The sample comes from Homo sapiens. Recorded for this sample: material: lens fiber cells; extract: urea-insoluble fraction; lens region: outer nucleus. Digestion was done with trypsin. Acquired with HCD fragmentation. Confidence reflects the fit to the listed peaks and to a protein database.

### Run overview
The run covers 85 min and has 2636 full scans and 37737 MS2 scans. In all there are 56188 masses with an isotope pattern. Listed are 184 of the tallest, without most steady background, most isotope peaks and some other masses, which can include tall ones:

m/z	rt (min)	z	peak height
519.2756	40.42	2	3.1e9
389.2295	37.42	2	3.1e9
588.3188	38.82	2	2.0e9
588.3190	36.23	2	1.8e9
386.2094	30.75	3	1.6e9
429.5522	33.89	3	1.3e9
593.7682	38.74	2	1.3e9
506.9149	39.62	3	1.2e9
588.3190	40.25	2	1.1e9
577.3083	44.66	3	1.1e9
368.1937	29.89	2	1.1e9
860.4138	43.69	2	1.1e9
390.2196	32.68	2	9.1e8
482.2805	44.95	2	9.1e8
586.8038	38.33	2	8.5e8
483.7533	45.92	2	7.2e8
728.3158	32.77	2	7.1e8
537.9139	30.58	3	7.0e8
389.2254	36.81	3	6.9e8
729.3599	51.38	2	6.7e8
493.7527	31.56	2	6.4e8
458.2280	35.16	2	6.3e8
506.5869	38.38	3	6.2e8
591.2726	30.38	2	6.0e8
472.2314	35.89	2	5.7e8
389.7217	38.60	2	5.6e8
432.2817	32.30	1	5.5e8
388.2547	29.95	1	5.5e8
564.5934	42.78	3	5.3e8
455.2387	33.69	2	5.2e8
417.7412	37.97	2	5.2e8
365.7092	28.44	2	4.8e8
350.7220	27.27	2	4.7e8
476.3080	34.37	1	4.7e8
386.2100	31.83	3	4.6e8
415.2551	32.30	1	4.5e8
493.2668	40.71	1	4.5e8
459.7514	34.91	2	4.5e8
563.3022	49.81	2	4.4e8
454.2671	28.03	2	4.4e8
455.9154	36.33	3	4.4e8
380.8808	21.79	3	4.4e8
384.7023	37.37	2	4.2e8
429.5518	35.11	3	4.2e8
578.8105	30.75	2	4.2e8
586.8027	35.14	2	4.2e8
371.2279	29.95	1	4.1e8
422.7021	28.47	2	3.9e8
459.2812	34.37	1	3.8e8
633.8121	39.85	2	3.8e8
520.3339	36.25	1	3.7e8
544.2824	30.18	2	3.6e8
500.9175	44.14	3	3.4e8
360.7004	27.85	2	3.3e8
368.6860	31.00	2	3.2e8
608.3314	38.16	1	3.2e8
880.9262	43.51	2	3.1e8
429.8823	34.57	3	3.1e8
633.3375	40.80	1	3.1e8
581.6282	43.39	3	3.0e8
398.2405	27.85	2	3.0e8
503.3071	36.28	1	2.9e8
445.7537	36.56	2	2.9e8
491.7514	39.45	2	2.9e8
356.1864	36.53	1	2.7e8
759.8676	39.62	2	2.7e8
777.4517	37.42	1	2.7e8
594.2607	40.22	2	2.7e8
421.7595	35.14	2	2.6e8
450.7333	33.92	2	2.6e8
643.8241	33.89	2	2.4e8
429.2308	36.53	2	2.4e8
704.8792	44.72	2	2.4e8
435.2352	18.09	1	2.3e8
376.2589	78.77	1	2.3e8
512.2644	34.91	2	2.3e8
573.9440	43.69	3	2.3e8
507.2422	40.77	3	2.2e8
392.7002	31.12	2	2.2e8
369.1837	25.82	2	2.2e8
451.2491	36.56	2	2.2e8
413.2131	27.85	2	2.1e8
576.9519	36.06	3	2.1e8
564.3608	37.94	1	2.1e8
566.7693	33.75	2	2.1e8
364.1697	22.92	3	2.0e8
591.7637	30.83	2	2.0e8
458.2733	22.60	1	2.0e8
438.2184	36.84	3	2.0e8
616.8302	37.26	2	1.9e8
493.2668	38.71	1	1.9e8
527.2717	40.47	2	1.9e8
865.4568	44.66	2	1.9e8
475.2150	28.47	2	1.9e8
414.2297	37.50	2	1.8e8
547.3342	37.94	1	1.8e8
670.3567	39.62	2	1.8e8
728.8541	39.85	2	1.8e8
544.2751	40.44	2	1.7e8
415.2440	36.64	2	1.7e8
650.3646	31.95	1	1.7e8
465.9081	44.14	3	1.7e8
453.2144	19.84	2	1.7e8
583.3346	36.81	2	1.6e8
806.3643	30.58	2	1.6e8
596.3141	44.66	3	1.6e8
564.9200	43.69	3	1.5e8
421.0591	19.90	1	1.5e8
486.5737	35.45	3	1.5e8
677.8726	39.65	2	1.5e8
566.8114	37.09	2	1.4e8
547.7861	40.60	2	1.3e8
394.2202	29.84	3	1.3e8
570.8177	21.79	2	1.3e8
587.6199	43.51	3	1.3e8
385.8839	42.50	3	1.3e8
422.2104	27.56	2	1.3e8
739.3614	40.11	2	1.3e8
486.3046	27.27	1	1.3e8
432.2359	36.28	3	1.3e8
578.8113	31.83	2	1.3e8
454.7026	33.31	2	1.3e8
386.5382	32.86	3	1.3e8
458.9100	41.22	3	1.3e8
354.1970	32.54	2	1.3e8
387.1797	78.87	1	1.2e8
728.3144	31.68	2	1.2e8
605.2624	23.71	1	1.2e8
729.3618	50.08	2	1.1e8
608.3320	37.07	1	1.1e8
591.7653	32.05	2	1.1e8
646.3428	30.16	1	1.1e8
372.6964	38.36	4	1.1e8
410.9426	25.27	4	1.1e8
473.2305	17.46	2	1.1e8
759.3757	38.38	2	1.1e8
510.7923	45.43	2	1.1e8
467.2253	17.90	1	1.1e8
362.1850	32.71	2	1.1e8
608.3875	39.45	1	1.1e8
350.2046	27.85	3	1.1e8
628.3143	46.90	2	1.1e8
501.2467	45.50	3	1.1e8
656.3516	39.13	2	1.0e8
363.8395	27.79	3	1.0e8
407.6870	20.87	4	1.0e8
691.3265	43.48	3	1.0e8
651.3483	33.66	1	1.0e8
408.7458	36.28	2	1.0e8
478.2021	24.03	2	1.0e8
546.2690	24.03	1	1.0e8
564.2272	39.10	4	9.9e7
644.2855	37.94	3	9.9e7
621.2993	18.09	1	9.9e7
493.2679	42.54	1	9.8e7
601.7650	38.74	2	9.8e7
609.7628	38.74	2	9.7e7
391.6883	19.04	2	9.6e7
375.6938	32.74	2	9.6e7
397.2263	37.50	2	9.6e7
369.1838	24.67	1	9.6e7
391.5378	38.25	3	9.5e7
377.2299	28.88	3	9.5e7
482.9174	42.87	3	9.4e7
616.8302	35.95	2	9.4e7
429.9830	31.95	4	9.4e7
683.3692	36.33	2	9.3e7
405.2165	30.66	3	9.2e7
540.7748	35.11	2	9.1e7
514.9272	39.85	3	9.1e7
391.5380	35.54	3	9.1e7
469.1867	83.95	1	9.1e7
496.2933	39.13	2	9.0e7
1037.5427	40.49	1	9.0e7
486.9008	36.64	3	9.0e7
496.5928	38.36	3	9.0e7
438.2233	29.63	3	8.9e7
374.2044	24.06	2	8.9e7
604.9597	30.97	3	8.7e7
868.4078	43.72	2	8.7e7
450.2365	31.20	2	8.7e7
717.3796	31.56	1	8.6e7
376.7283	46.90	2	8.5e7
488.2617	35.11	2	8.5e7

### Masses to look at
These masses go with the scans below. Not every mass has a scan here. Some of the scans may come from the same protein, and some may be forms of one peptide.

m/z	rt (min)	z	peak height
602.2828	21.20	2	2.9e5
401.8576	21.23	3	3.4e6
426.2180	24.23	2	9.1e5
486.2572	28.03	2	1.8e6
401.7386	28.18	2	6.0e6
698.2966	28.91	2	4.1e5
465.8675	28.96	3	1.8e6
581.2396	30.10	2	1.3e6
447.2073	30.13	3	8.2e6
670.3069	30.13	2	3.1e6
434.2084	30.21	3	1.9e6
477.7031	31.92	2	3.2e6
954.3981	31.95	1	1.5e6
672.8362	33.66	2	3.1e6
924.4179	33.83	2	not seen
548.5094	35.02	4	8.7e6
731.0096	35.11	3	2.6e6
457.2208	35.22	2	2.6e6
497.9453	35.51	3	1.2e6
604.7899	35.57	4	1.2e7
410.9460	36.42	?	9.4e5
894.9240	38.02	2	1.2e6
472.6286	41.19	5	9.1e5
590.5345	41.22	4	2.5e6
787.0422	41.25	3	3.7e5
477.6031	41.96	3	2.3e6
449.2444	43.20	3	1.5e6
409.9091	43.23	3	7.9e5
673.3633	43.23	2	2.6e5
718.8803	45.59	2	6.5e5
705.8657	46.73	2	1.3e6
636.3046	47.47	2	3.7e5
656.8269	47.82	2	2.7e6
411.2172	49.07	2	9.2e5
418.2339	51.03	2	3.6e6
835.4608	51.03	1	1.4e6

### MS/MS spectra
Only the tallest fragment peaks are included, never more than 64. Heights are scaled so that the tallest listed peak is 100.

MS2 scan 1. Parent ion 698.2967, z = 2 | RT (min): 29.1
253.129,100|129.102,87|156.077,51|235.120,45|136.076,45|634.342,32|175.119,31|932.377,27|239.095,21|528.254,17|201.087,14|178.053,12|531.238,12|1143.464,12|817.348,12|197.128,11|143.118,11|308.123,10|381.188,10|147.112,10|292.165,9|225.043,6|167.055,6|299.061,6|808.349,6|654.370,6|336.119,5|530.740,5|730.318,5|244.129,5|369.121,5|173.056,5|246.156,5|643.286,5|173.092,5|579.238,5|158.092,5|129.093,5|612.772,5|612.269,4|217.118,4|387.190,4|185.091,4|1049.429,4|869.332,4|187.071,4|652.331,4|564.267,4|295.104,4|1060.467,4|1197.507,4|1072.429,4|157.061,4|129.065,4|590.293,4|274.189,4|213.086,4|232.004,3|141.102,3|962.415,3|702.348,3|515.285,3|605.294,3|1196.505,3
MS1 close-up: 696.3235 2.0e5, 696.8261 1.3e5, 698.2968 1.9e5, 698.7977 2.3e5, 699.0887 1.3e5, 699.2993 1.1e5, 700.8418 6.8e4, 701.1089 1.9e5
Putative IDs:
1. GDYKDSSDFGAPH	almost certain
Protein: Beta-crystallin B2 (CRYBB2, P43320)
Annotation: 129.065: internal-GA; 136.076: Y immonium; 156.077: y1; 173.056: b2; 235.120: y2-H2O; 244.129: internal-KD; 253.129: y2; 292.165: internal-YK; 308.123: a3; 336.119: b3; 381.188: y4; 528.254: y5; 530.740: y10(2+); 579.238: b5; 612.269: y11(2+); 612.772: y11(2+) isotope; 643.286: y6; 730.318: y7; 817.348: y8; 932.377: y9; 1060.467: y10; 1072.429: b10; 1143.464: b11

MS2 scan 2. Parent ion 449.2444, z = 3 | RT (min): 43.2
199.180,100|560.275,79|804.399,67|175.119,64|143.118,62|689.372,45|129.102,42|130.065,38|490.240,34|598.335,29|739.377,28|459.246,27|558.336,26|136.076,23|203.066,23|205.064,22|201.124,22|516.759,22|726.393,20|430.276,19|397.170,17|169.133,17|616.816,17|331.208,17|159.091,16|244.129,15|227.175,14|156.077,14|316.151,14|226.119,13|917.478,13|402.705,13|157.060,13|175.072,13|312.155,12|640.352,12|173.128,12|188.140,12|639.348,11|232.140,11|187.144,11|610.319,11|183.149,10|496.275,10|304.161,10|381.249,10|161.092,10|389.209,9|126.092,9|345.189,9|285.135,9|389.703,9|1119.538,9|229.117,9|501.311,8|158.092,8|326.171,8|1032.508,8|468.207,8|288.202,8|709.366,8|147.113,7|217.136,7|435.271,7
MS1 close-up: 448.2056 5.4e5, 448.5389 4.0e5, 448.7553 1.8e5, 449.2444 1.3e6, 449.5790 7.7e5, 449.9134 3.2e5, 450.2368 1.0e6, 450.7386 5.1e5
Putative IDs:
1. LISDIN(+0.98)KAWER	almost certain
Protein: Spectrin beta chain, non-erythrocytic 1 (SPTBN1, Q01082) (or a close relative)
Annotation: 158.092: y1-NH3; 159.091: W immonium; 173.128: internal-IS-CO; 175.072: internal-SD-CO; 175.119: y1; 199.180: a2; 201.124: internal-IS; 203.066: internal-SD; 227.175: b2; 229.117: internal-DI; 244.129: internal-N(+0.98)K; 304.161: y2; 316.151: internal-ISD; 345.189: y5(2+); 402.705: y6(2+); 459.246: y7(2+); 490.240: y3; 516.759: y8(2+); 560.275: y9(2+); 616.816: y10(2+); 689.372: y5; 804.399: y6; 917.478: y7; 1032.508: y8; 1119.538: y9

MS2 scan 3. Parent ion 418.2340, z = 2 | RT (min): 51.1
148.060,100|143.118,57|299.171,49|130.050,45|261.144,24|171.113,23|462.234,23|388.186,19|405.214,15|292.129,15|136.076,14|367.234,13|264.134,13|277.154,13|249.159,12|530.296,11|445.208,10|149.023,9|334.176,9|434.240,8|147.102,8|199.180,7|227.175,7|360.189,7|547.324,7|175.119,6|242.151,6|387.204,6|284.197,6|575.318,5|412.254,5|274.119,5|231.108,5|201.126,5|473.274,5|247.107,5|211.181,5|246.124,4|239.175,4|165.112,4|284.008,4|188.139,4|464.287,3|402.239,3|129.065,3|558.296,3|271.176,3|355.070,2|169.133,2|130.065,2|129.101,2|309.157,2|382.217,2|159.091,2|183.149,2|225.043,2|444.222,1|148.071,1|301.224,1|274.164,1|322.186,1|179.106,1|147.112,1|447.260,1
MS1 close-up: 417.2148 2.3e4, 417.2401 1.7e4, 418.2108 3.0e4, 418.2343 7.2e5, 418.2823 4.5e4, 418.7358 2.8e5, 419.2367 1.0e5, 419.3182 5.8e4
Putative IDs:
1. GLQYLLE	highly likely
Protein: Beta-crystallin B2 (CRYBB2, P43320) (or a close relative)
Annotation: 130.050: y1-H2O; 136.076: Y immonium; 143.118: a2; 148.060: y1; 171.113: b2; 199.180: internal-LL-CO; 227.175: internal-LL; 242.151: internal-LQ; 249.159: internal-YL-CO; 261.144: y2; 264.134: internal-QY-CO; 271.176: a3; 277.154: internal-YL; 292.129: internal-QY; 299.171: b3; 405.214: internal-LQY; 434.240: a4; 444.222: b4-H2O; 445.208: b4-NH3; 462.234: b4; 547.324: a5; 558.296: b5-NH3; 575.318: b5

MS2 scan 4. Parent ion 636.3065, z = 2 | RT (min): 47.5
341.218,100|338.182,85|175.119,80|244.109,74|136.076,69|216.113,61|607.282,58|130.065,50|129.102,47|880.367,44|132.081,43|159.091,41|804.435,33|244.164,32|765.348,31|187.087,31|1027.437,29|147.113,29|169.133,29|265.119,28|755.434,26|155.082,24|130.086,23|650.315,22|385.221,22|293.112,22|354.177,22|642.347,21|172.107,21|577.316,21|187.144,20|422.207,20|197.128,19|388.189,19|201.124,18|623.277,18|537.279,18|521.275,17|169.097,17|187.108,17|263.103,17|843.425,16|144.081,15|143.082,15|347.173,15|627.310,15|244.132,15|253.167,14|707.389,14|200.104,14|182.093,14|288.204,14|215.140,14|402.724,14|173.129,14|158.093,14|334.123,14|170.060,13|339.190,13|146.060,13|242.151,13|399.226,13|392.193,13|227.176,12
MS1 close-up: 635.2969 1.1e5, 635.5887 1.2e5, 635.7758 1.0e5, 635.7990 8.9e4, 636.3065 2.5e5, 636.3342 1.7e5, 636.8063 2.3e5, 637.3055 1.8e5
Putative IDs: unknown

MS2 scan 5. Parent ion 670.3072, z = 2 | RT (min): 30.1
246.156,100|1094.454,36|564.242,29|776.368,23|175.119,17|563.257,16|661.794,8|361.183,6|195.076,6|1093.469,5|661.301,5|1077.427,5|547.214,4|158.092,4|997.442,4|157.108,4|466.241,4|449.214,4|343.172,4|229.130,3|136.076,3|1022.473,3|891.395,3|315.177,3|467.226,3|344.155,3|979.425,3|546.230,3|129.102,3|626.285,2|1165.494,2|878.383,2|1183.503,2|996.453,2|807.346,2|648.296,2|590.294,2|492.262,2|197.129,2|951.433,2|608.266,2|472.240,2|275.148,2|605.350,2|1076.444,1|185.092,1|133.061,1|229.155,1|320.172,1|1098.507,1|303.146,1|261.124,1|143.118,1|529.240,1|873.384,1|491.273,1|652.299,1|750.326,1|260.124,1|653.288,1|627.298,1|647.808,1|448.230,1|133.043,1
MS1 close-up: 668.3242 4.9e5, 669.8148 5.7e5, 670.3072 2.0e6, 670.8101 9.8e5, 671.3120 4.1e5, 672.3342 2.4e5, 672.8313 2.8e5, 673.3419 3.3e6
Putative IDs:
1. RYQ(+0.98)DWGATN(+0.98)AR	almost certain
Protein: Gamma-crystallin D (CRYGD, P07320)
Annotation: 136.076: Y immonium; 157.108: y1-H2O; 158.092: y1-NH3; 175.119: y1; 229.130: y2-NH3; 246.156: y2; 303.146: b2-NH3; 320.172: b2; 343.172: y3-H2O; 344.155: y3-NH3; 361.183: y3; 449.214: b3; 546.230: b4-H2O; 547.214: b4-NH3; 564.242: b4; 590.294: y6; 661.301: p-H2O(2+); 661.794: p-NH3(2+); 750.326: b5; 776.368: y7; 807.346: b6; 873.384: y8-H2O; 878.383: b7; 891.395: y8; 951.433: a8; 979.425: b8; 1076.444: b9-H2O; 1077.427: b9-NH3; 1094.454: b9; 1165.494: b10; 1183.503: y10

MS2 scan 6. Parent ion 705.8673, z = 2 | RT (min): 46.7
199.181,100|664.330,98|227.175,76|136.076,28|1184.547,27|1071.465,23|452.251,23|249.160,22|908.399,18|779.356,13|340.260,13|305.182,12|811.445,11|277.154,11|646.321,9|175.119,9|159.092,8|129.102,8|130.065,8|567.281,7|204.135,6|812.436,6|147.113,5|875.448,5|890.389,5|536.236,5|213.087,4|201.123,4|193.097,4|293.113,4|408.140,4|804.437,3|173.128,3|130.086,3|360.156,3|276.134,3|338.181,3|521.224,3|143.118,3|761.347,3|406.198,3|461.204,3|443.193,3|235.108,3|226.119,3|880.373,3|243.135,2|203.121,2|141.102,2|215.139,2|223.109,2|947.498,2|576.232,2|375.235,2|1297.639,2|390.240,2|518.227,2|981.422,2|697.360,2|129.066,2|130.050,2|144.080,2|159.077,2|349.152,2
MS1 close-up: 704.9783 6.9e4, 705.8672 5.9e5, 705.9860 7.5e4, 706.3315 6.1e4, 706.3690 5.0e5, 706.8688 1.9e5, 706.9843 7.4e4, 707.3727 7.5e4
Putative IDs:
1. IILYEN(+0.98)PN(+0.98)FTGK	almost certain
Protein: Beta-crystallin B2 (CRYBB2, P43320)
Annotation: 129.102: y1-H2O; 130.086: y1-NH3; 136.076: Y immonium; 147.113: y1; 159.077: internal-TG; 199.181: a2; 204.135: y2; 213.087: internal-N(+0.98)P; 227.175: b2; 249.160: internal-LY-CO; 277.154: internal-LY; 293.113: internal-YE; 305.182: y3; 340.260: b3; 360.156: internal-PN(+0.98)F; 390.240: internal-ILY; 406.198: internal-LYE; 408.140: internal-YEN(+0.98); 452.251: y4; 461.204: internal-PN(+0.98)FT; 518.227: internal-PN(+0.98)FTG; 521.224: internal-LYEN(+0.98); 536.236: y9(2+); 567.281: y5; 646.321: y6-H2O; 664.330: y6; 761.347: y7-H2O; 779.356: y7; 890.389: y8-H2O; 908.399: y8; 1071.465: y9; 1184.547: y10; 1297.639: y11

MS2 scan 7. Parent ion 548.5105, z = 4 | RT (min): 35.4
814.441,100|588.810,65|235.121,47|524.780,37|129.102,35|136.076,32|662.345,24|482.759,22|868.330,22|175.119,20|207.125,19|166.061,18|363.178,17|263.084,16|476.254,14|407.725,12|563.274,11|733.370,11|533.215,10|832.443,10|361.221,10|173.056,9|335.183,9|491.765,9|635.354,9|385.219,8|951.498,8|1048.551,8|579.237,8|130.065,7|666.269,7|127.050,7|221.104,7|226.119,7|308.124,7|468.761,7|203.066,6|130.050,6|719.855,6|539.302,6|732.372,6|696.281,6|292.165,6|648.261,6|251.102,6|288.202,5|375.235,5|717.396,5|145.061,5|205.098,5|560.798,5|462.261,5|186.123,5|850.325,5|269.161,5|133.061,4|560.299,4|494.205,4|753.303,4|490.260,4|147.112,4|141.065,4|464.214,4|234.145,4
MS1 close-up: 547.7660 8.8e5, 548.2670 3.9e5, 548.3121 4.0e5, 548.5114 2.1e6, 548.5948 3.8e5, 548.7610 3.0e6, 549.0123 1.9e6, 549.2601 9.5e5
Against scan 1, the neutral mass is about 795.43 Da heavier. Recurring here: that scan's b2 and b5. Shifted by that mass: scan 1's y1 to 951.498 (y8 here), y2 to 1048.551 (y9 here).
Putative IDs:
1. GDYKDSSDFGAPHPQVQ(+0.98)SVR	highly likely
Protein: Beta-crystallin B2 (CRYBB2, P43320)
Annotation: 136.076: Y immonium; 145.061: a2; 173.056: b2; 175.119: y1; 203.066: internal-DS; 205.098: internal-FG; 226.119: internal-PQ; 292.165: internal-YK; 308.124: a3; 361.221: y3; 363.178: internal-HPQ; 407.725: y7(2+); 464.214: b4; 476.254: y8(2+); 490.260: y4; 524.780: y9(2+); 560.299: y10(2+); 560.798: y10(2+) isotope; 579.237: b5; 588.810: y11(2+); 648.261: b6-H2O; 662.345: y12(2+); 666.269: b6; 717.396: y6; 719.855: y13(2+); 753.303: b7; 814.441: y7; 850.325: b8-H2O; 868.330: b8; 951.498: y8; 1048.551: y9

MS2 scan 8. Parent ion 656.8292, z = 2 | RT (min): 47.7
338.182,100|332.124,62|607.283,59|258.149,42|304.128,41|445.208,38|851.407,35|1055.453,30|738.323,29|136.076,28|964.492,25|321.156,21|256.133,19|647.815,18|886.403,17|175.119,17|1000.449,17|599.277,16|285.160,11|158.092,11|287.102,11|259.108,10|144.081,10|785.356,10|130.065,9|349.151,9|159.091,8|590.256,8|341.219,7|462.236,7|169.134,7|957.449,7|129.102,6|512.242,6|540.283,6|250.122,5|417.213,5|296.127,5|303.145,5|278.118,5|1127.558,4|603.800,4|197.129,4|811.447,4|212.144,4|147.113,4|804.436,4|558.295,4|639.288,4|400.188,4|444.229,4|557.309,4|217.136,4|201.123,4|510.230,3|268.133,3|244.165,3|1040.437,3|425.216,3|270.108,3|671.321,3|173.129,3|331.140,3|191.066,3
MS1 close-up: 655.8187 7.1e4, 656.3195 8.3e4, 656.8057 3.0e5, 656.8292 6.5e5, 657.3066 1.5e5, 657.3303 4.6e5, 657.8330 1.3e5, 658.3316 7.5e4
Putative IDs:
1. (+57.02)-QYLLMPGDYR	less likely
Protein: Gamma-crystallin D (CRYGD, P07320), if the peptide is right
Annotation: 136.076: Y immonium; 158.092: a1; 175.119: y1; 270.108: internal-PGD; 321.156: a2; 331.140: b2-H2O; 332.124: b2-NH3; 338.182: y2; 349.151: b2; 444.229: b3-H2O; 445.208: b3-NH3; 462.236: b3; 510.230: y4; 557.309: b4-H2O; 558.295: b4-NH3; 590.256: y5-NH3; 607.283: y5; 647.815: p-H2O(2+); 738.323: y6; 851.407: y7; 957.449: b8-H2O; 964.492: y8; 1127.558: y9

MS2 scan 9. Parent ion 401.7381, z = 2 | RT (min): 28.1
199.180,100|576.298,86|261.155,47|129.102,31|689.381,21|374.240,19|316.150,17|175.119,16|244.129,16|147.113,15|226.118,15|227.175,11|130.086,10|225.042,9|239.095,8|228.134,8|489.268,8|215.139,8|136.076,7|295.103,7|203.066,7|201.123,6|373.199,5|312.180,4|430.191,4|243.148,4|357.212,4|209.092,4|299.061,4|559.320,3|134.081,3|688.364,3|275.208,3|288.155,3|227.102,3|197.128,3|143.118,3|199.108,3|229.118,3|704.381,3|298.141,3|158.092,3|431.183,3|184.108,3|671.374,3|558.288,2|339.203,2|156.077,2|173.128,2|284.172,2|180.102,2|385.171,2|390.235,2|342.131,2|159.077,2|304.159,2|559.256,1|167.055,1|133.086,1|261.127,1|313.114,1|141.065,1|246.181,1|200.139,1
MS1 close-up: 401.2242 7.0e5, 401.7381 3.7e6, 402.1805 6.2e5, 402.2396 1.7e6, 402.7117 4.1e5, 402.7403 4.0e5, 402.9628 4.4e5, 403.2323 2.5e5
Against scan 2, the neutral mass is about 543.25 Da lighter. Recurring here: that scan's b2. Moved by the same mass: that scan's y6 to 261.155 (y2 here), y8 to 489.268 (y4 here), y9 to 576.298 (y5 here).
Putative IDs:
1. LISDINK	almost certain
Protein: Spectrin beta chain, non-erythrocytic 1 (SPTBN1, Q01082) (or a close relative)
Annotation: 129.102: y1-H2O; 130.086: y1-NH3; 147.113: y1; 173.128: internal-IS-CO; 199.180: a2; 200.139: internal-IN-CO; 201.123: internal-IS; 203.066: internal-SD; 227.175: b2; 228.134: internal-IN; 229.118: internal-DI; 244.129: y2-NH3; 261.155: y2; 298.141: internal-ISD-H2O; 316.150: internal-ISD; 357.212: y3-NH3; 374.240: y3; 430.191: internal-SDIN; 489.268: y4; 558.288: y5-H2O; 576.298: y5; 671.374: y6-H2O; 689.381: y6

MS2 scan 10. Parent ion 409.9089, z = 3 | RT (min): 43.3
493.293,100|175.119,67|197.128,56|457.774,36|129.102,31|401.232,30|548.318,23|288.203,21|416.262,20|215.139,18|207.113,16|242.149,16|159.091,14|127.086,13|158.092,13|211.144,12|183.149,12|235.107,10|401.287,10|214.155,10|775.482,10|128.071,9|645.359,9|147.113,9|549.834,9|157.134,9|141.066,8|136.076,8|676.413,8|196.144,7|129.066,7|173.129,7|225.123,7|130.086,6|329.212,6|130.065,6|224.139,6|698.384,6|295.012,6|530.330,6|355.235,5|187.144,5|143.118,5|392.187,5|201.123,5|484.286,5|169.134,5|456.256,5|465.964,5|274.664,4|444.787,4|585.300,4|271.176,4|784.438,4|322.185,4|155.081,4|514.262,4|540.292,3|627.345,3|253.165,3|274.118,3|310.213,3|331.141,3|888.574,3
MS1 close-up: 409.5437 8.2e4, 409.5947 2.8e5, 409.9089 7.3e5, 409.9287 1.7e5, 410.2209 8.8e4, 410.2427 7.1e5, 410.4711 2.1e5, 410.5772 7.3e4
Putative IDs:
1. ELALRN(+0.98)ELIR	almost certain
Protein: Spectrin beta chain, non-erythrocytic 1 (SPTBN1, Q01082) (or a close relative)
Annotation: 158.092: y1-NH3; 175.119: y1; 215.139: a2; 225.123: b2-H2O; 271.176: y2-NH3; 288.203: y2; 401.232: y6(2+); 401.287: y3; 456.256: internal-ALRN(+0.98); 457.774: y7(2+); 484.286: y8-H2O(2+); 493.293: y8(2+); 514.262: internal-LRN(+0.98)E; 530.330: y4; 549.834: y9(2+); 627.345: y5-H2O; 645.359: y5; 698.384: b6; 784.438: y6-NH3

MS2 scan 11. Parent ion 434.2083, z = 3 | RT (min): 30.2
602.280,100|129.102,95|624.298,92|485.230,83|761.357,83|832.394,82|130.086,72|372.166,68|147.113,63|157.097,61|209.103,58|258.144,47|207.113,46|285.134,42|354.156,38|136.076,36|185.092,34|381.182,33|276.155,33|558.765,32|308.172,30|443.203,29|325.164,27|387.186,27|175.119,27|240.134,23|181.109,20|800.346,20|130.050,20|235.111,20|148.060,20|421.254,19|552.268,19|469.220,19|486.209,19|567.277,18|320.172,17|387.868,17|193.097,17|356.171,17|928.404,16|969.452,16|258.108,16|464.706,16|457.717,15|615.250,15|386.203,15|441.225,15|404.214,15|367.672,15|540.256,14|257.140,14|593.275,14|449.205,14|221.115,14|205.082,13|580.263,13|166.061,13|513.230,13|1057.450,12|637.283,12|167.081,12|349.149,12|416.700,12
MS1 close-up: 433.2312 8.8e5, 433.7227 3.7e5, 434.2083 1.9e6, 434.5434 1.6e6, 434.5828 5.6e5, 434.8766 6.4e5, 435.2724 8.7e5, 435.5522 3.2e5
Putative IDs:
1. PSFHAHGYQEK	almost certain
Protein: Beta-crystallin B2 (CRYBB2, P43320)
Annotation: 129.102: y1-H2O; 130.086: y1-NH3; 136.076: Y immonium; 147.113: y1; 157.097: a2; 167.081: b2-H2O; 181.109: internal-HA-CO; 185.092: b2; 209.103: internal-HA; 235.111: b4(2+); 257.140: internal-FH-CO; 258.108: internal-QE; 258.144: y2-H2O; 276.155: y2; 285.134: internal-FH; 349.149: internal-GYQ; 354.156: internal-SFH-H2O; 356.171: internal-FHA; 367.672: b7(2+); 372.166: internal-SFH; 381.182: y6(2+); 386.203: y3-H2O; 387.186: y3-NH3; 404.214: y3; 416.700: y7(2+); 441.225: a4; 443.203: internal-SFHA; 449.205: b8(2+); 469.220: b4; 485.230: y8(2+); 486.209: internal-HGYQ; 513.230: b9(2+); 540.256: b5; 558.765: y9(2+); 567.277: y4; 593.275: y10-H2O(2+); 602.280: y10(2+); 624.298: y5; 761.357: y6; 832.394: y7; 969.452: y8

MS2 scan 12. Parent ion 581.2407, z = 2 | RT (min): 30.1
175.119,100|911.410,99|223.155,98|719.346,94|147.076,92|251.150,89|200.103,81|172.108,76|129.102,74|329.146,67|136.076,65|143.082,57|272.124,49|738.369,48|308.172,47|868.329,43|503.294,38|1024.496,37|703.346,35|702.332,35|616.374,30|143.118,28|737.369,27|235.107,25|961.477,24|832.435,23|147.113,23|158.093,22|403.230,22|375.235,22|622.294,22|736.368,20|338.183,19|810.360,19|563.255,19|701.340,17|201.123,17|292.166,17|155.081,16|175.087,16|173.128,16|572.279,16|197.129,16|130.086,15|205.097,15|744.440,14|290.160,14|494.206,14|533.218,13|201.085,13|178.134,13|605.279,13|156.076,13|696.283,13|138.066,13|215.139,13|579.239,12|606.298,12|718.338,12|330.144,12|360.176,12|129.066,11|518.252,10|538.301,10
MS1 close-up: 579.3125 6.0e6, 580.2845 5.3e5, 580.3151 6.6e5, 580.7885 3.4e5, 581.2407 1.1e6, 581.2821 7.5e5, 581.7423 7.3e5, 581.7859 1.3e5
Putative IDs:
1. GDYKDSSDFGA	more likely than not
Protein: Beta-crystallin B2 (CRYBB2, P43320), if the peptide is right
Annotation: 129.066: y2-H2O; 136.076: Y immonium; 147.076: y2; 579.239: b5; 868.329: b8

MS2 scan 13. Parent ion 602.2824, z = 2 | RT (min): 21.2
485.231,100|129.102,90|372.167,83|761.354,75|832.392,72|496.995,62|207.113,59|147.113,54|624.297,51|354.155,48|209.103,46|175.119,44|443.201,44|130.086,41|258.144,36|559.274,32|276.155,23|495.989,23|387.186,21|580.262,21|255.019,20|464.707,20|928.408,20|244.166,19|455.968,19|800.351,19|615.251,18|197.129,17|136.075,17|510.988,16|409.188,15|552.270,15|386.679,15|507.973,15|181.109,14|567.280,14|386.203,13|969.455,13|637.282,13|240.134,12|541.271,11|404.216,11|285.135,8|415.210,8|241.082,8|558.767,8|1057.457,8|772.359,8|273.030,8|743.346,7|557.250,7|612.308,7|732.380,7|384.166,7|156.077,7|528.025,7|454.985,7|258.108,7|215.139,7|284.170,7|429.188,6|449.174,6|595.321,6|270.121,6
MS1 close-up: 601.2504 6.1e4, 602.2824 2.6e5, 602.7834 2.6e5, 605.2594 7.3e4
Relative to scan 11, this peptide measures about 97.05 Da lighter. The peaks in common include that scan's y3, y4, y5, y6, y7, y8, y8(2+) and y9(2+). Moved by the same mass, divided by the ion's charge: that scan's b4 to 372.167 (b3 here), b5 to 443.201 (b4 here), b9(2+) to 464.707 (b8(2+) here).
Putative IDs:
1. SFHAHGYQEK	almost certain
Protein: Beta-crystallin B2 (CRYBB2, P43320)
Annotation: 129.102: y1-H2O; 130.086: y1-NH3; 136.075: Y immonium; 147.113: y1; 181.109: internal-HA-CO; 207.113: a2; 209.103: internal-HA; 258.108: internal-QE; 258.144: y2-H2O; 276.155: y2; 285.135: internal-FH; 354.155: b3-H2O; 372.167: b3; 386.203: y3-H2O; 387.186: y3-NH3; 404.216: y3; 415.210: a4; 429.188: internal-AHGY; 443.201: b4; 464.707: b8(2+); 485.231: y8(2+); 552.270: a5; 558.767: y9(2+); 567.280: y4; 580.262: b5; 624.297: y5; 637.282: b6; 743.346: y6-H2O; 761.354: y6; 772.359: a7; 800.351: b7; 832.392: y7; 928.408: b8; 969.455: y8; 1057.457: b9

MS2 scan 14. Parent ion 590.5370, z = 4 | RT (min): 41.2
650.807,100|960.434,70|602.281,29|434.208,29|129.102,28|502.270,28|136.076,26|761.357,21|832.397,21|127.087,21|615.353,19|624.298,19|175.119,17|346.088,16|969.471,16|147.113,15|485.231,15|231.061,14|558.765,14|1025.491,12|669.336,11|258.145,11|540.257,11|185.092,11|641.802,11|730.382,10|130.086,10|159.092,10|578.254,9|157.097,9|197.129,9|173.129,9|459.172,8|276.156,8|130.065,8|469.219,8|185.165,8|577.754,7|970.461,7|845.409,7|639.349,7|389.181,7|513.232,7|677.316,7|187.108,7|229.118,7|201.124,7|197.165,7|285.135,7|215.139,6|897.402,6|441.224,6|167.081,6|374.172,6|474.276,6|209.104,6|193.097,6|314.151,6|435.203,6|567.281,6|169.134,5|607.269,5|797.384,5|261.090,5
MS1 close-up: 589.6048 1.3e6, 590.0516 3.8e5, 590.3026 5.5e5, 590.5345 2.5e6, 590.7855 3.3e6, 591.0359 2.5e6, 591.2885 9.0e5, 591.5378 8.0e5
Against scan 11, the neutral mass is about 1058.52 Da heavier. Recurring here: scan 11's y2, y4, y5, y6, y7, y8(2+), y9(2+) and y10(2+).
Putative IDs:
1. KMEIIDDDVPSFHAHGYQEK	almost certain
Protein: Beta-crystallin B2 (CRYBB2, P43320)
Annotation: 129.102: y1-H2O; 130.086: y1-NH3; 136.076: Y immonium; 147.113: y1; 157.097: internal-PS-CO; 167.081: internal-PS-H2O; 169.134: internal-VP-CO; 185.092: internal-PS; 197.129: internal-VP; 201.124: internal-ID-CO; 209.104: internal-HA; 229.118: internal-ID; 231.061: internal-DD; 258.145: y2-H2O; 261.090: internal-ME; 276.156: y2; 285.135: internal-FH; 346.088: internal-DDD; 374.172: internal-MEI; 389.181: b3; 434.208: y11(3+); 459.172: internal-IDDD; 469.219: internal-PSFH; 474.276: a4; 485.231: y8(2+); 502.270: b4; 540.257: internal-PSFHA; 558.765: y9(2+); 567.281: y4; 602.281: y10(2+); 607.269: y5-NH3; 615.353: b5; 624.298: y5; 641.802: y11-H2O(2+); 650.807: y11(2+); 677.316: internal-PSFHAH; 730.382: b6; 761.357: y6; 832.397: y7; 845.409: b7; 960.434: b8

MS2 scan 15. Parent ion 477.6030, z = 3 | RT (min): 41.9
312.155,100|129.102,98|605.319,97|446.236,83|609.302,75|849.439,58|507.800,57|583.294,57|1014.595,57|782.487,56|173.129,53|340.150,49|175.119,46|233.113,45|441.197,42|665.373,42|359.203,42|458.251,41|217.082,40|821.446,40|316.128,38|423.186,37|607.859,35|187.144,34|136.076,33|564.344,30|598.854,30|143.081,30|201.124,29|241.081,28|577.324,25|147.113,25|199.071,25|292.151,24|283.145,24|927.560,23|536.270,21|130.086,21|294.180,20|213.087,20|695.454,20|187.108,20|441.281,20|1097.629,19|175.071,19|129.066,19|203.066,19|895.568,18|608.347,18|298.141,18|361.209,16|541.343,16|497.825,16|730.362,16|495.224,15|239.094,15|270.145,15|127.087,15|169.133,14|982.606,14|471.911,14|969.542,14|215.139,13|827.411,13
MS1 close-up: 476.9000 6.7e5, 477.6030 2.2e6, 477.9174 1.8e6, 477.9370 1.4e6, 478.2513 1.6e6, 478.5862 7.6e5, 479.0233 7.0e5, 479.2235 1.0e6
Putative IDs:
1. TDSLSSLRPIKVD	almost certain
Protein: Beta-crystallin B2 (CRYBB2, P43320)
Annotation: 199.071: b2-H2O; 217.082: b2; 233.113: y2; 361.209: y3; 507.800: y9(2+); 564.344: y10(2+); 598.854: y11-H2O(2+); 607.859: y11(2+); 665.373: y12(2+); 927.560: y8; 1014.595: y9

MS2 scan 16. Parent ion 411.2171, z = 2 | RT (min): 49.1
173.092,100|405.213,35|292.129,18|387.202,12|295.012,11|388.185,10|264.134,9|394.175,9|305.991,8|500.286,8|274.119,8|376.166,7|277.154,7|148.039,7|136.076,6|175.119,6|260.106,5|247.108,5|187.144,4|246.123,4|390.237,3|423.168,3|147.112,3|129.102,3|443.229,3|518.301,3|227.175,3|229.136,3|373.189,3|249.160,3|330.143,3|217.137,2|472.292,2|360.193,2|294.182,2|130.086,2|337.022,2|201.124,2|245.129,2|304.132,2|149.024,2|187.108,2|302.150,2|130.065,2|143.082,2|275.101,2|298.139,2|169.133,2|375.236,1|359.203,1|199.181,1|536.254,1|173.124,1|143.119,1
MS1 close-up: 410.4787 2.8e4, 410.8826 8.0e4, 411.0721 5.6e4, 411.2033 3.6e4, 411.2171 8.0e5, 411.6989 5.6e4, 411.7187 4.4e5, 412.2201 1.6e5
Putative IDs:
1. QYLLMPG	more likely than not
Protein: Gamma-crystallin D (CRYGD, P07320), if the peptide is right
Annotation: 136.076: Y immonium; 173.092: y2; 199.181: internal-LL-CO; 227.175: internal-LL; 249.160: internal-YL-CO; 264.134: a2; 274.119: b2-H2O; 275.101: b2-NH3; 277.154: internal-YL; 292.129: b2; 304.132: y3; 387.202: b3-H2O; 388.185: b3-NH3; 390.237: internal-YLL; 405.213: b3; 500.286: b4-H2O; 518.301: b4

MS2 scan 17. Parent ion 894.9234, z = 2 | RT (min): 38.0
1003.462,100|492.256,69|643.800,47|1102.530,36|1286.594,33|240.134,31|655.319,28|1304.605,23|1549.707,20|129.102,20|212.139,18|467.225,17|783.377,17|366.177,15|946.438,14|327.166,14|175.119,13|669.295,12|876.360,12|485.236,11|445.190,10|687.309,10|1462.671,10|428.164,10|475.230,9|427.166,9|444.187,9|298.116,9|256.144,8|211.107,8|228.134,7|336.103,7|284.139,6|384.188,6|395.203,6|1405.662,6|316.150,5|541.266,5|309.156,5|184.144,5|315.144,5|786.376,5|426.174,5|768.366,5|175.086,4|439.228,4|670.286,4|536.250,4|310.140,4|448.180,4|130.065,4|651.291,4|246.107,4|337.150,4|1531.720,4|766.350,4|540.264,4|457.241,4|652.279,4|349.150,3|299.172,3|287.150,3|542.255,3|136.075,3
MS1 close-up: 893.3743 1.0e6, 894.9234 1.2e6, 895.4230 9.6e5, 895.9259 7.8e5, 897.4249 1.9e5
Putative IDs:
1. VQS(+27.99)GTWVGYQYPGYR	about even
2. VQSGT(+27.99)WVGYQYPGYR	less likely
Protein: Beta-crystallin B2 (CRYBB2, P43320)
Annotation (first sequence): 136.075: Y immonium; 175.119: y1; 211.107: b2-NH3; 228.134: b2; 349.150: internal-GYQ; 395.203: y3; 475.230: y4-NH3; 492.256: y4; 655.319: y5; 669.295: b6-H2O; 670.286: b6-NH3; 687.309: b6; 766.350: y6-NH3; 768.366: b7-H2O; 783.377: y6; 786.376: b7; 946.438: y7; 1003.462: y8; 1102.530: y9

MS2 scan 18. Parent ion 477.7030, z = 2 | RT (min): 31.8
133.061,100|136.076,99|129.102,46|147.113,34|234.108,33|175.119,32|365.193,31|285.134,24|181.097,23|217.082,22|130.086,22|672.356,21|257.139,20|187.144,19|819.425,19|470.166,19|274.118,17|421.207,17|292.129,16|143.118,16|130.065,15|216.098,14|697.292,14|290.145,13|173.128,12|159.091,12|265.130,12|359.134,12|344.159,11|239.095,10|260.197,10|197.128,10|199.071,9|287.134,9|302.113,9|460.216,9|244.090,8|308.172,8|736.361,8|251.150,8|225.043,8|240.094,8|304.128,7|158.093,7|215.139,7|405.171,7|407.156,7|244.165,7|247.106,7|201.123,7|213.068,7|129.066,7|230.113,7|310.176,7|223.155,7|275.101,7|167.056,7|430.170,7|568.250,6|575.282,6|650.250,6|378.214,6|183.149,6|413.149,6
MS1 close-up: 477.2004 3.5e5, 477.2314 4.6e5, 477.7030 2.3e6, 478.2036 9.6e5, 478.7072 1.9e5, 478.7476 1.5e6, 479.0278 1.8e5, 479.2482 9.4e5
Putative IDs:
1. YQDWGATN	almost certain
Protein: Gamma-crystallin D (CRYGD, P07320)
Annotation: 133.061: y1; 136.076: Y immonium; 159.091: W immonium; 216.098: y2-H2O; 217.082: y2-NH3; 230.113: internal-GAT; 234.108: y2; 274.118: b2-H2O; 275.101: b2-NH3; 287.134: y3-H2O; 292.129: b2; 344.159: y4-H2O; 359.134: internal-DWG; 407.156: b3; 430.170: internal-QDW; 650.250: b5

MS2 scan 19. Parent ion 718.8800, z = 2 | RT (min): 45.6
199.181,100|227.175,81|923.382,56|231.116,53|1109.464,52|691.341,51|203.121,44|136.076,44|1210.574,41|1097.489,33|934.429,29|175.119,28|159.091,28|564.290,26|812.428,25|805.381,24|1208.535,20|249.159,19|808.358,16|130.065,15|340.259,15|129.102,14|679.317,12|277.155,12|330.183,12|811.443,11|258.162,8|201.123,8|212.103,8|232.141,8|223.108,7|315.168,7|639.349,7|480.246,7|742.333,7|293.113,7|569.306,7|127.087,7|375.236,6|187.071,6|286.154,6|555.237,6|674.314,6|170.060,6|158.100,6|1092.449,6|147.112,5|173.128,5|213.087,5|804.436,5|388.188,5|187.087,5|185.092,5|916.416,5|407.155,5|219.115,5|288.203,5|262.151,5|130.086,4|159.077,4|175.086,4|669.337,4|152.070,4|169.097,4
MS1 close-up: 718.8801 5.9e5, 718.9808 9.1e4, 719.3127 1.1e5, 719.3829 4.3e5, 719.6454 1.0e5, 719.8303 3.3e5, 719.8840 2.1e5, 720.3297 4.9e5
Against scan 6, the neutral mass is about 26.03 Da heavier. Shared peaks include scan 6's b2, b3 and y1. Shifted by that mass: scan 6's y7 to 805.381, y8 to 934.429, y9 to 1097.489, y10 to 1210.574.
Putative IDs:
1. IILYENPNFT(+27.99)GK	highly likely
Protein: Beta-crystallin B2 (CRYBB2, P43320)
Annotation: 129.102: y1-H2O; 130.086: y1-NH3; 136.076: Y immonium; 147.112: y1; 159.077: internal-T(+27.99)G-CO; 187.071: internal-T(+27.99)G; 199.181: a2; 212.103: internal-NP; 227.175: b2; 249.159: internal-LY-CO; 277.155: internal-LY; 293.113: internal-YE; 315.168: y3-H2O; 340.259: b3; 407.155: internal-YEN; 480.246: y4; 674.314: y6-NH3; 691.341: y6; 805.381: y7; 916.416: y8-H2O; 934.429: y8; 1097.489: y9; 1210.574: y10

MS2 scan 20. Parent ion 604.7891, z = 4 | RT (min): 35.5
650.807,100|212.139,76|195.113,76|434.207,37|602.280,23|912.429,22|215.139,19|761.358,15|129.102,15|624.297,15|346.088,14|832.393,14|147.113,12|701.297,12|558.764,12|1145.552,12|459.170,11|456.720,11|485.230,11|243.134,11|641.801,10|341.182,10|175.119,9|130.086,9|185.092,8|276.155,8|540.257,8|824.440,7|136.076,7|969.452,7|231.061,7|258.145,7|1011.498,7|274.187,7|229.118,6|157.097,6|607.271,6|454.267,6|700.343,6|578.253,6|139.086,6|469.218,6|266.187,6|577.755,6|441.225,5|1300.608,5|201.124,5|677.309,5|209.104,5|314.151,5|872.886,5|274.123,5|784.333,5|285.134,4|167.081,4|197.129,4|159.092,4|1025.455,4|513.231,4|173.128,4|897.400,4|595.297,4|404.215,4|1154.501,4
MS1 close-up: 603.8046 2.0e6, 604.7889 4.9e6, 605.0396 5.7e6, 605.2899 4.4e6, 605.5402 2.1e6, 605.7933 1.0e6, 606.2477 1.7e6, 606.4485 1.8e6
Putative IDs:
1. (+57.02)-KMEIIDDDVPSFHAHGYQEK	less likely
2. KME(+57.02)IIDDDVPSFHAHGYQEK	less likely
3. KM(+57.02)EIIDDDVPSFHAHGYQEK	less likely
4. K(+57.02)MEIIDDDVPSFHAHGYQEK	less likely
Protein: Beta-crystallin B2 (CRYBB2, P43320), if the peptide is right
Annotation (first sequence): 129.102: y1-H2O; 130.086: y1-NH3; 136.076: Y immonium; 147.113: y1; 157.097: internal-PS-CO; 167.081: internal-PS-H2O; 185.092: internal-PS; 197.129: internal-VP; 201.124: internal-ID-CO; 209.104: internal-HA; 215.139: internal-EI-CO; 229.118: internal-ID; 231.061: internal-DD; 243.134: internal-EI; 258.145: y2-H2O; 276.155: y2; 285.134: internal-FH; 346.088: internal-DDD; 404.215: y3; 434.207: y11(3+); 459.170: internal-IDDD; 469.218: internal-PSFH; 485.230: y8(2+); 540.257: internal-PSFHA; 558.764: b9(2+); 602.280: y10(2+); 607.271: y5-NH3; 624.297: y5; 641.801: b11-H2O(2+); 650.807: b11(2+); 700.343: y12(2+); 761.358: y6; 832.393: y7; 872.886: y15(2+); 969.452: y8; 1300.608: b11

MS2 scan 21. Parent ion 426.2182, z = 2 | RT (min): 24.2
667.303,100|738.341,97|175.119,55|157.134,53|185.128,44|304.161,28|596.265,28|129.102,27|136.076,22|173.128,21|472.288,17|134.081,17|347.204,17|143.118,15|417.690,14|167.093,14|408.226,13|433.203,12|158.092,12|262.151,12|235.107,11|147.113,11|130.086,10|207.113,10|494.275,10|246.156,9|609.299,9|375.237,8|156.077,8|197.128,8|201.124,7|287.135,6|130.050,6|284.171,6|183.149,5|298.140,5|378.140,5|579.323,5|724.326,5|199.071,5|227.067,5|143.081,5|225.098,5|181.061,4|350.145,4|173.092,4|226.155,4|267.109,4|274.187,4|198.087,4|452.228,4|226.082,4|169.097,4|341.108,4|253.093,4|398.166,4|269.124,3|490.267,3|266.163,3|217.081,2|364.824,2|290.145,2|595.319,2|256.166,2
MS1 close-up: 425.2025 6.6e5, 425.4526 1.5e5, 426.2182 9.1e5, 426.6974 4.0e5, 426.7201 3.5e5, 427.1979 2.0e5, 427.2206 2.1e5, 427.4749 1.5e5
Putative IDs:
1. IAAYEER	almost certain
Protein: Spectrin beta chain, non-erythrocytic 1 (SPTBN1, Q01082) (or a close relative)
Annotation: 136.076: Y immonium; 143.081: internal-AA; 157.134: a2; 158.092: y1-NH3; 175.119: y1; 185.128: b2; 207.113: internal-AY-CO; 235.107: internal-AY; 256.166: b3; 287.135: y2-NH3; 304.161: y2; 433.203: y3; 596.265: y4; 667.303: y5; 738.341: y6

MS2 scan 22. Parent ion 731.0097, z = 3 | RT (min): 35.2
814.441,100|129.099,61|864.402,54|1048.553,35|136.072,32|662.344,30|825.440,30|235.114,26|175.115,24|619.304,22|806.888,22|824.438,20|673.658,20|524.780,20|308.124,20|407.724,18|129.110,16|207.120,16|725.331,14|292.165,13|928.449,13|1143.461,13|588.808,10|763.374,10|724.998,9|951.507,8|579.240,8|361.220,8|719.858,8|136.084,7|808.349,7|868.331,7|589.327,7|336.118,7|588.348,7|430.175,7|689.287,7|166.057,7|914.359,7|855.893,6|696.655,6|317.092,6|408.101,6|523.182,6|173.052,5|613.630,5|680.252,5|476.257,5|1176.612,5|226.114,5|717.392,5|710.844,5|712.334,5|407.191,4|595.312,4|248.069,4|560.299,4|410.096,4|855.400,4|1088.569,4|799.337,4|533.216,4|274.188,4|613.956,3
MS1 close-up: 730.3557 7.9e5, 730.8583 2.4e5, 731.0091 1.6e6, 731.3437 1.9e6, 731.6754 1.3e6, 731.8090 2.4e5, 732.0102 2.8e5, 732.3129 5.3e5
Same neutral mass as scan 7, at another charge and at about the same time. A modification may sit on another residue here, which would move the fragments between the two sites. The peaks in common include scan 7's y8, y8(2+), y9, y9(2+), y10(2+), y11(2+), y12(2+) and y13(2+).
Putative IDs:
1. GDYKDSSDFGAPHPQ(+0.98)VQSVR	about even
2. GDYKDSSDFGAPHPQVQ(+0.98)SVR	about even
Protein: Beta-crystallin B2 (CRYBB2, P43320)
Annotation (first sequence): 274.188: y2; 292.165: internal-YK; 308.124: a3; 336.118: b3; 361.220: y3; 407.191: internal-DYK; 407.724: y7(2+); 476.257: y8(2+); 524.780: y9(2+); 560.299: y10(2+); 579.240: b5; 588.348: y5; 588.808: y11(2+); 619.304: y17(3+); 662.344: y12(2+); 673.658: y18(3+); 689.287: b13(2+); 717.392: y6; 719.858: y13(2+); 724.998: p-H2O(3+); 725.331: p-NH3(3+); 763.374: y14(2+); 806.888: y15(2+); 814.441: y7; 855.400: y16-H2O(2+); 855.893: y16-NH3(2+); 864.402: y16(2+); 868.331: b8; 928.449: y17(2+); 951.507: y8; 1048.553: y9; 1143.461: b11; 1176.612: y11

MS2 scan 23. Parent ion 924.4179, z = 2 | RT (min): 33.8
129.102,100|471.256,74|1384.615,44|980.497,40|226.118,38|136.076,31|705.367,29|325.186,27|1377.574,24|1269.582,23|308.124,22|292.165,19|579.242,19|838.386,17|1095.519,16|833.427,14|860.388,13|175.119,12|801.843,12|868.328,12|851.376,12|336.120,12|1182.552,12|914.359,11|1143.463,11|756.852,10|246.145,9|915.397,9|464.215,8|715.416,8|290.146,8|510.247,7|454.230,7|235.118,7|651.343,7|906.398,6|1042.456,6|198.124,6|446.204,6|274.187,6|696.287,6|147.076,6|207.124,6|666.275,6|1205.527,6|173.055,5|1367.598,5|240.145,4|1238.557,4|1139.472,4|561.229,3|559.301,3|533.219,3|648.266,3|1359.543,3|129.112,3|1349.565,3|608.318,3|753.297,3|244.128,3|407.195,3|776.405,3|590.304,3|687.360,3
Compared with scan 1, this peptide measures about 452.24 Da heavier. Shared peaks include scan 1's b2, b3, b5 and b11. Moved by the same mass: scan 1's y1 to 608.318 (y5 here), y2 to 705.367 (y6 here), y4 to 833.427 (y8 here), y5 to 980.497 (y9 here), y6 to 1095.519 (y10 here).
Putative IDs:
1. GDYKDSSDFGAPHPQVQ	almost certain
Protein: Beta-crystallin B2 (CRYBB2, P43320)
Annotation: 136.076: Y immonium; 147.076: y1; 173.055: b2; 198.124: internal-PQ-CO; 207.124: internal-PH-CO; 226.118: internal-PQ; 235.118: internal-PH; 244.128: internal-KD; 246.145: y2; 292.165: internal-YK; 308.124: a3; 325.186: internal-PQV; 336.120: b3; 407.195: internal-DYK; 446.204: b4-H2O; 454.230: y4-NH3; 464.215: b4; 471.256: y4; 559.301: internal-PHPQV; 561.229: b5-H2O; 579.242: b5; 608.318: y5; 648.266: b6-H2O; 666.275: b6; 705.367: y6; 753.297: b7; 756.852: y14(2+); 776.405: y7; 801.843: b15(2+); 833.427: y8; 838.386: y15(2+); 851.376: b16(2+); 868.328: b8; 915.397: p-H2O(2+); 980.497: y9; 1095.519: y10; 1143.463: b11; 1182.552: y11; 1269.582: y12; 1359.543: b13-H2O; 1367.598: y13-NH3; 1377.574: b13; 1384.615: y13

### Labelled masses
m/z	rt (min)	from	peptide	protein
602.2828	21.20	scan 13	SFHAHGYQEK	CRYBB2
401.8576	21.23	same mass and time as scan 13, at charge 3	SFHAHGYQEK	CRYBB2
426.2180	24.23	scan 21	IAAYEER	SPTBN1 (or a close relative)
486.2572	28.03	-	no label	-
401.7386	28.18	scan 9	LISDINK	SPTBN1 (or a close relative)
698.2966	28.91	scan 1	GDYKDSSDFGAPH	CRYBB2
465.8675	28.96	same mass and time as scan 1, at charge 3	GDYKDSSDFGAPH	CRYBB2
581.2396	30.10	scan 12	GDYKDSSDFGA (uncertain)	CRYBB2, if the peptide is right
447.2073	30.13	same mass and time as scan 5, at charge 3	RYQ(+0.98)DWGATN(+0.98)AR	CRYGD
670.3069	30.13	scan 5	RYQ(+0.98)DWGATN(+0.98)AR	CRYGD
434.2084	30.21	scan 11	PSFHAHGYQEK	CRYBB2
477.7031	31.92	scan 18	YQDWGATN	CRYGD
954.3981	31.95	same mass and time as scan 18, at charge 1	YQDWGATN	CRYGD
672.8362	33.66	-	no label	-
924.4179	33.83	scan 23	GDYKDSSDFGAPHPQVQ	CRYBB2
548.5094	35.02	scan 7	GDYKDSSDFGAPHPQVQ(+0.98)SVR	CRYBB2
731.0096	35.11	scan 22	GDYKDSSDFGAPHPQ(+0.98)VQSVR (site uncertain)	CRYBB2
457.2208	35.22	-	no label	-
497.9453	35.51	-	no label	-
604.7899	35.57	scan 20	(+57.02)-KMEIIDDDVPSFHAHGYQEK (only a guess)	CRYBB2, if the peptide is right
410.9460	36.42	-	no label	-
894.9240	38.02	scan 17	VQS(+27.99)GTWVGYQYPGYR (site uncertain)	CRYBB2
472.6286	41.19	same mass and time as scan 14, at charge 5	KMEIIDDDVPSFHAHGYQEK	CRYBB2
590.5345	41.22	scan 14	KMEIIDDDVPSFHAHGYQEK	CRYBB2
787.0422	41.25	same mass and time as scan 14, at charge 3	KMEIIDDDVPSFHAHGYQEK	CRYBB2
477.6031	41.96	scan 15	TDSLSSLRPIKVD	CRYBB2
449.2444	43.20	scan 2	LISDIN(+0.98)KAWER	SPTBN1 (or a close relative)
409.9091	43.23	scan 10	ELALRN(+0.98)ELIR	SPTBN1 (or a close relative)
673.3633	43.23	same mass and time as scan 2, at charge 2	LISDIN(+0.98)KAWER	SPTBN1 (or a close relative)
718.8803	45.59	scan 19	IILYENPNFT(+27.99)GK	CRYBB2
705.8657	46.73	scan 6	IILYEN(+0.98)PN(+0.98)FTGK	CRYBB2
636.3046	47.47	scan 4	no label	-
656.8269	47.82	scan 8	(+57.02)-QYLLMPGDYR (only a guess)	CRYGD, if the peptide is right
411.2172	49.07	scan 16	QYLLMPG (uncertain)	CRYGD, if the peptide is right
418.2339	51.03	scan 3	GLQYLLE	CRYBB2 (or a close relative)
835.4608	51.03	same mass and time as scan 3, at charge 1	GLQYLLE	CRYBB2 (or a close relative)

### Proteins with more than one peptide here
- Scans 1, 3, 6, 7, 11, 13, 14, 15, 17, 19, 22 and 23: 10 peptides of Beta-crystallin B2 (CRYBB2, P43320). These scans cover residues 91-103, 109-140, 146-167 and 169-188 of its 205 residues. 1 of the peptides could also come from a close relative. Scans 12 and 20 may belong here too.
- Scans 2, 9, 10 and 21: 4 peptides of Spectrin beta chain, non-erythrocytic 1 (SPTBN1, Q01082). These scans cover residues 388-398, 407-416 and 471-477 of its 2364 residues. Each could also come from a close relative.
- Scans 5 and 18: 2 peptides of Gamma-crystallin D (CRYGD, P07320). These scans cover residues 153-163 of its 174 residues. Scans 8 and 16 may belong here too.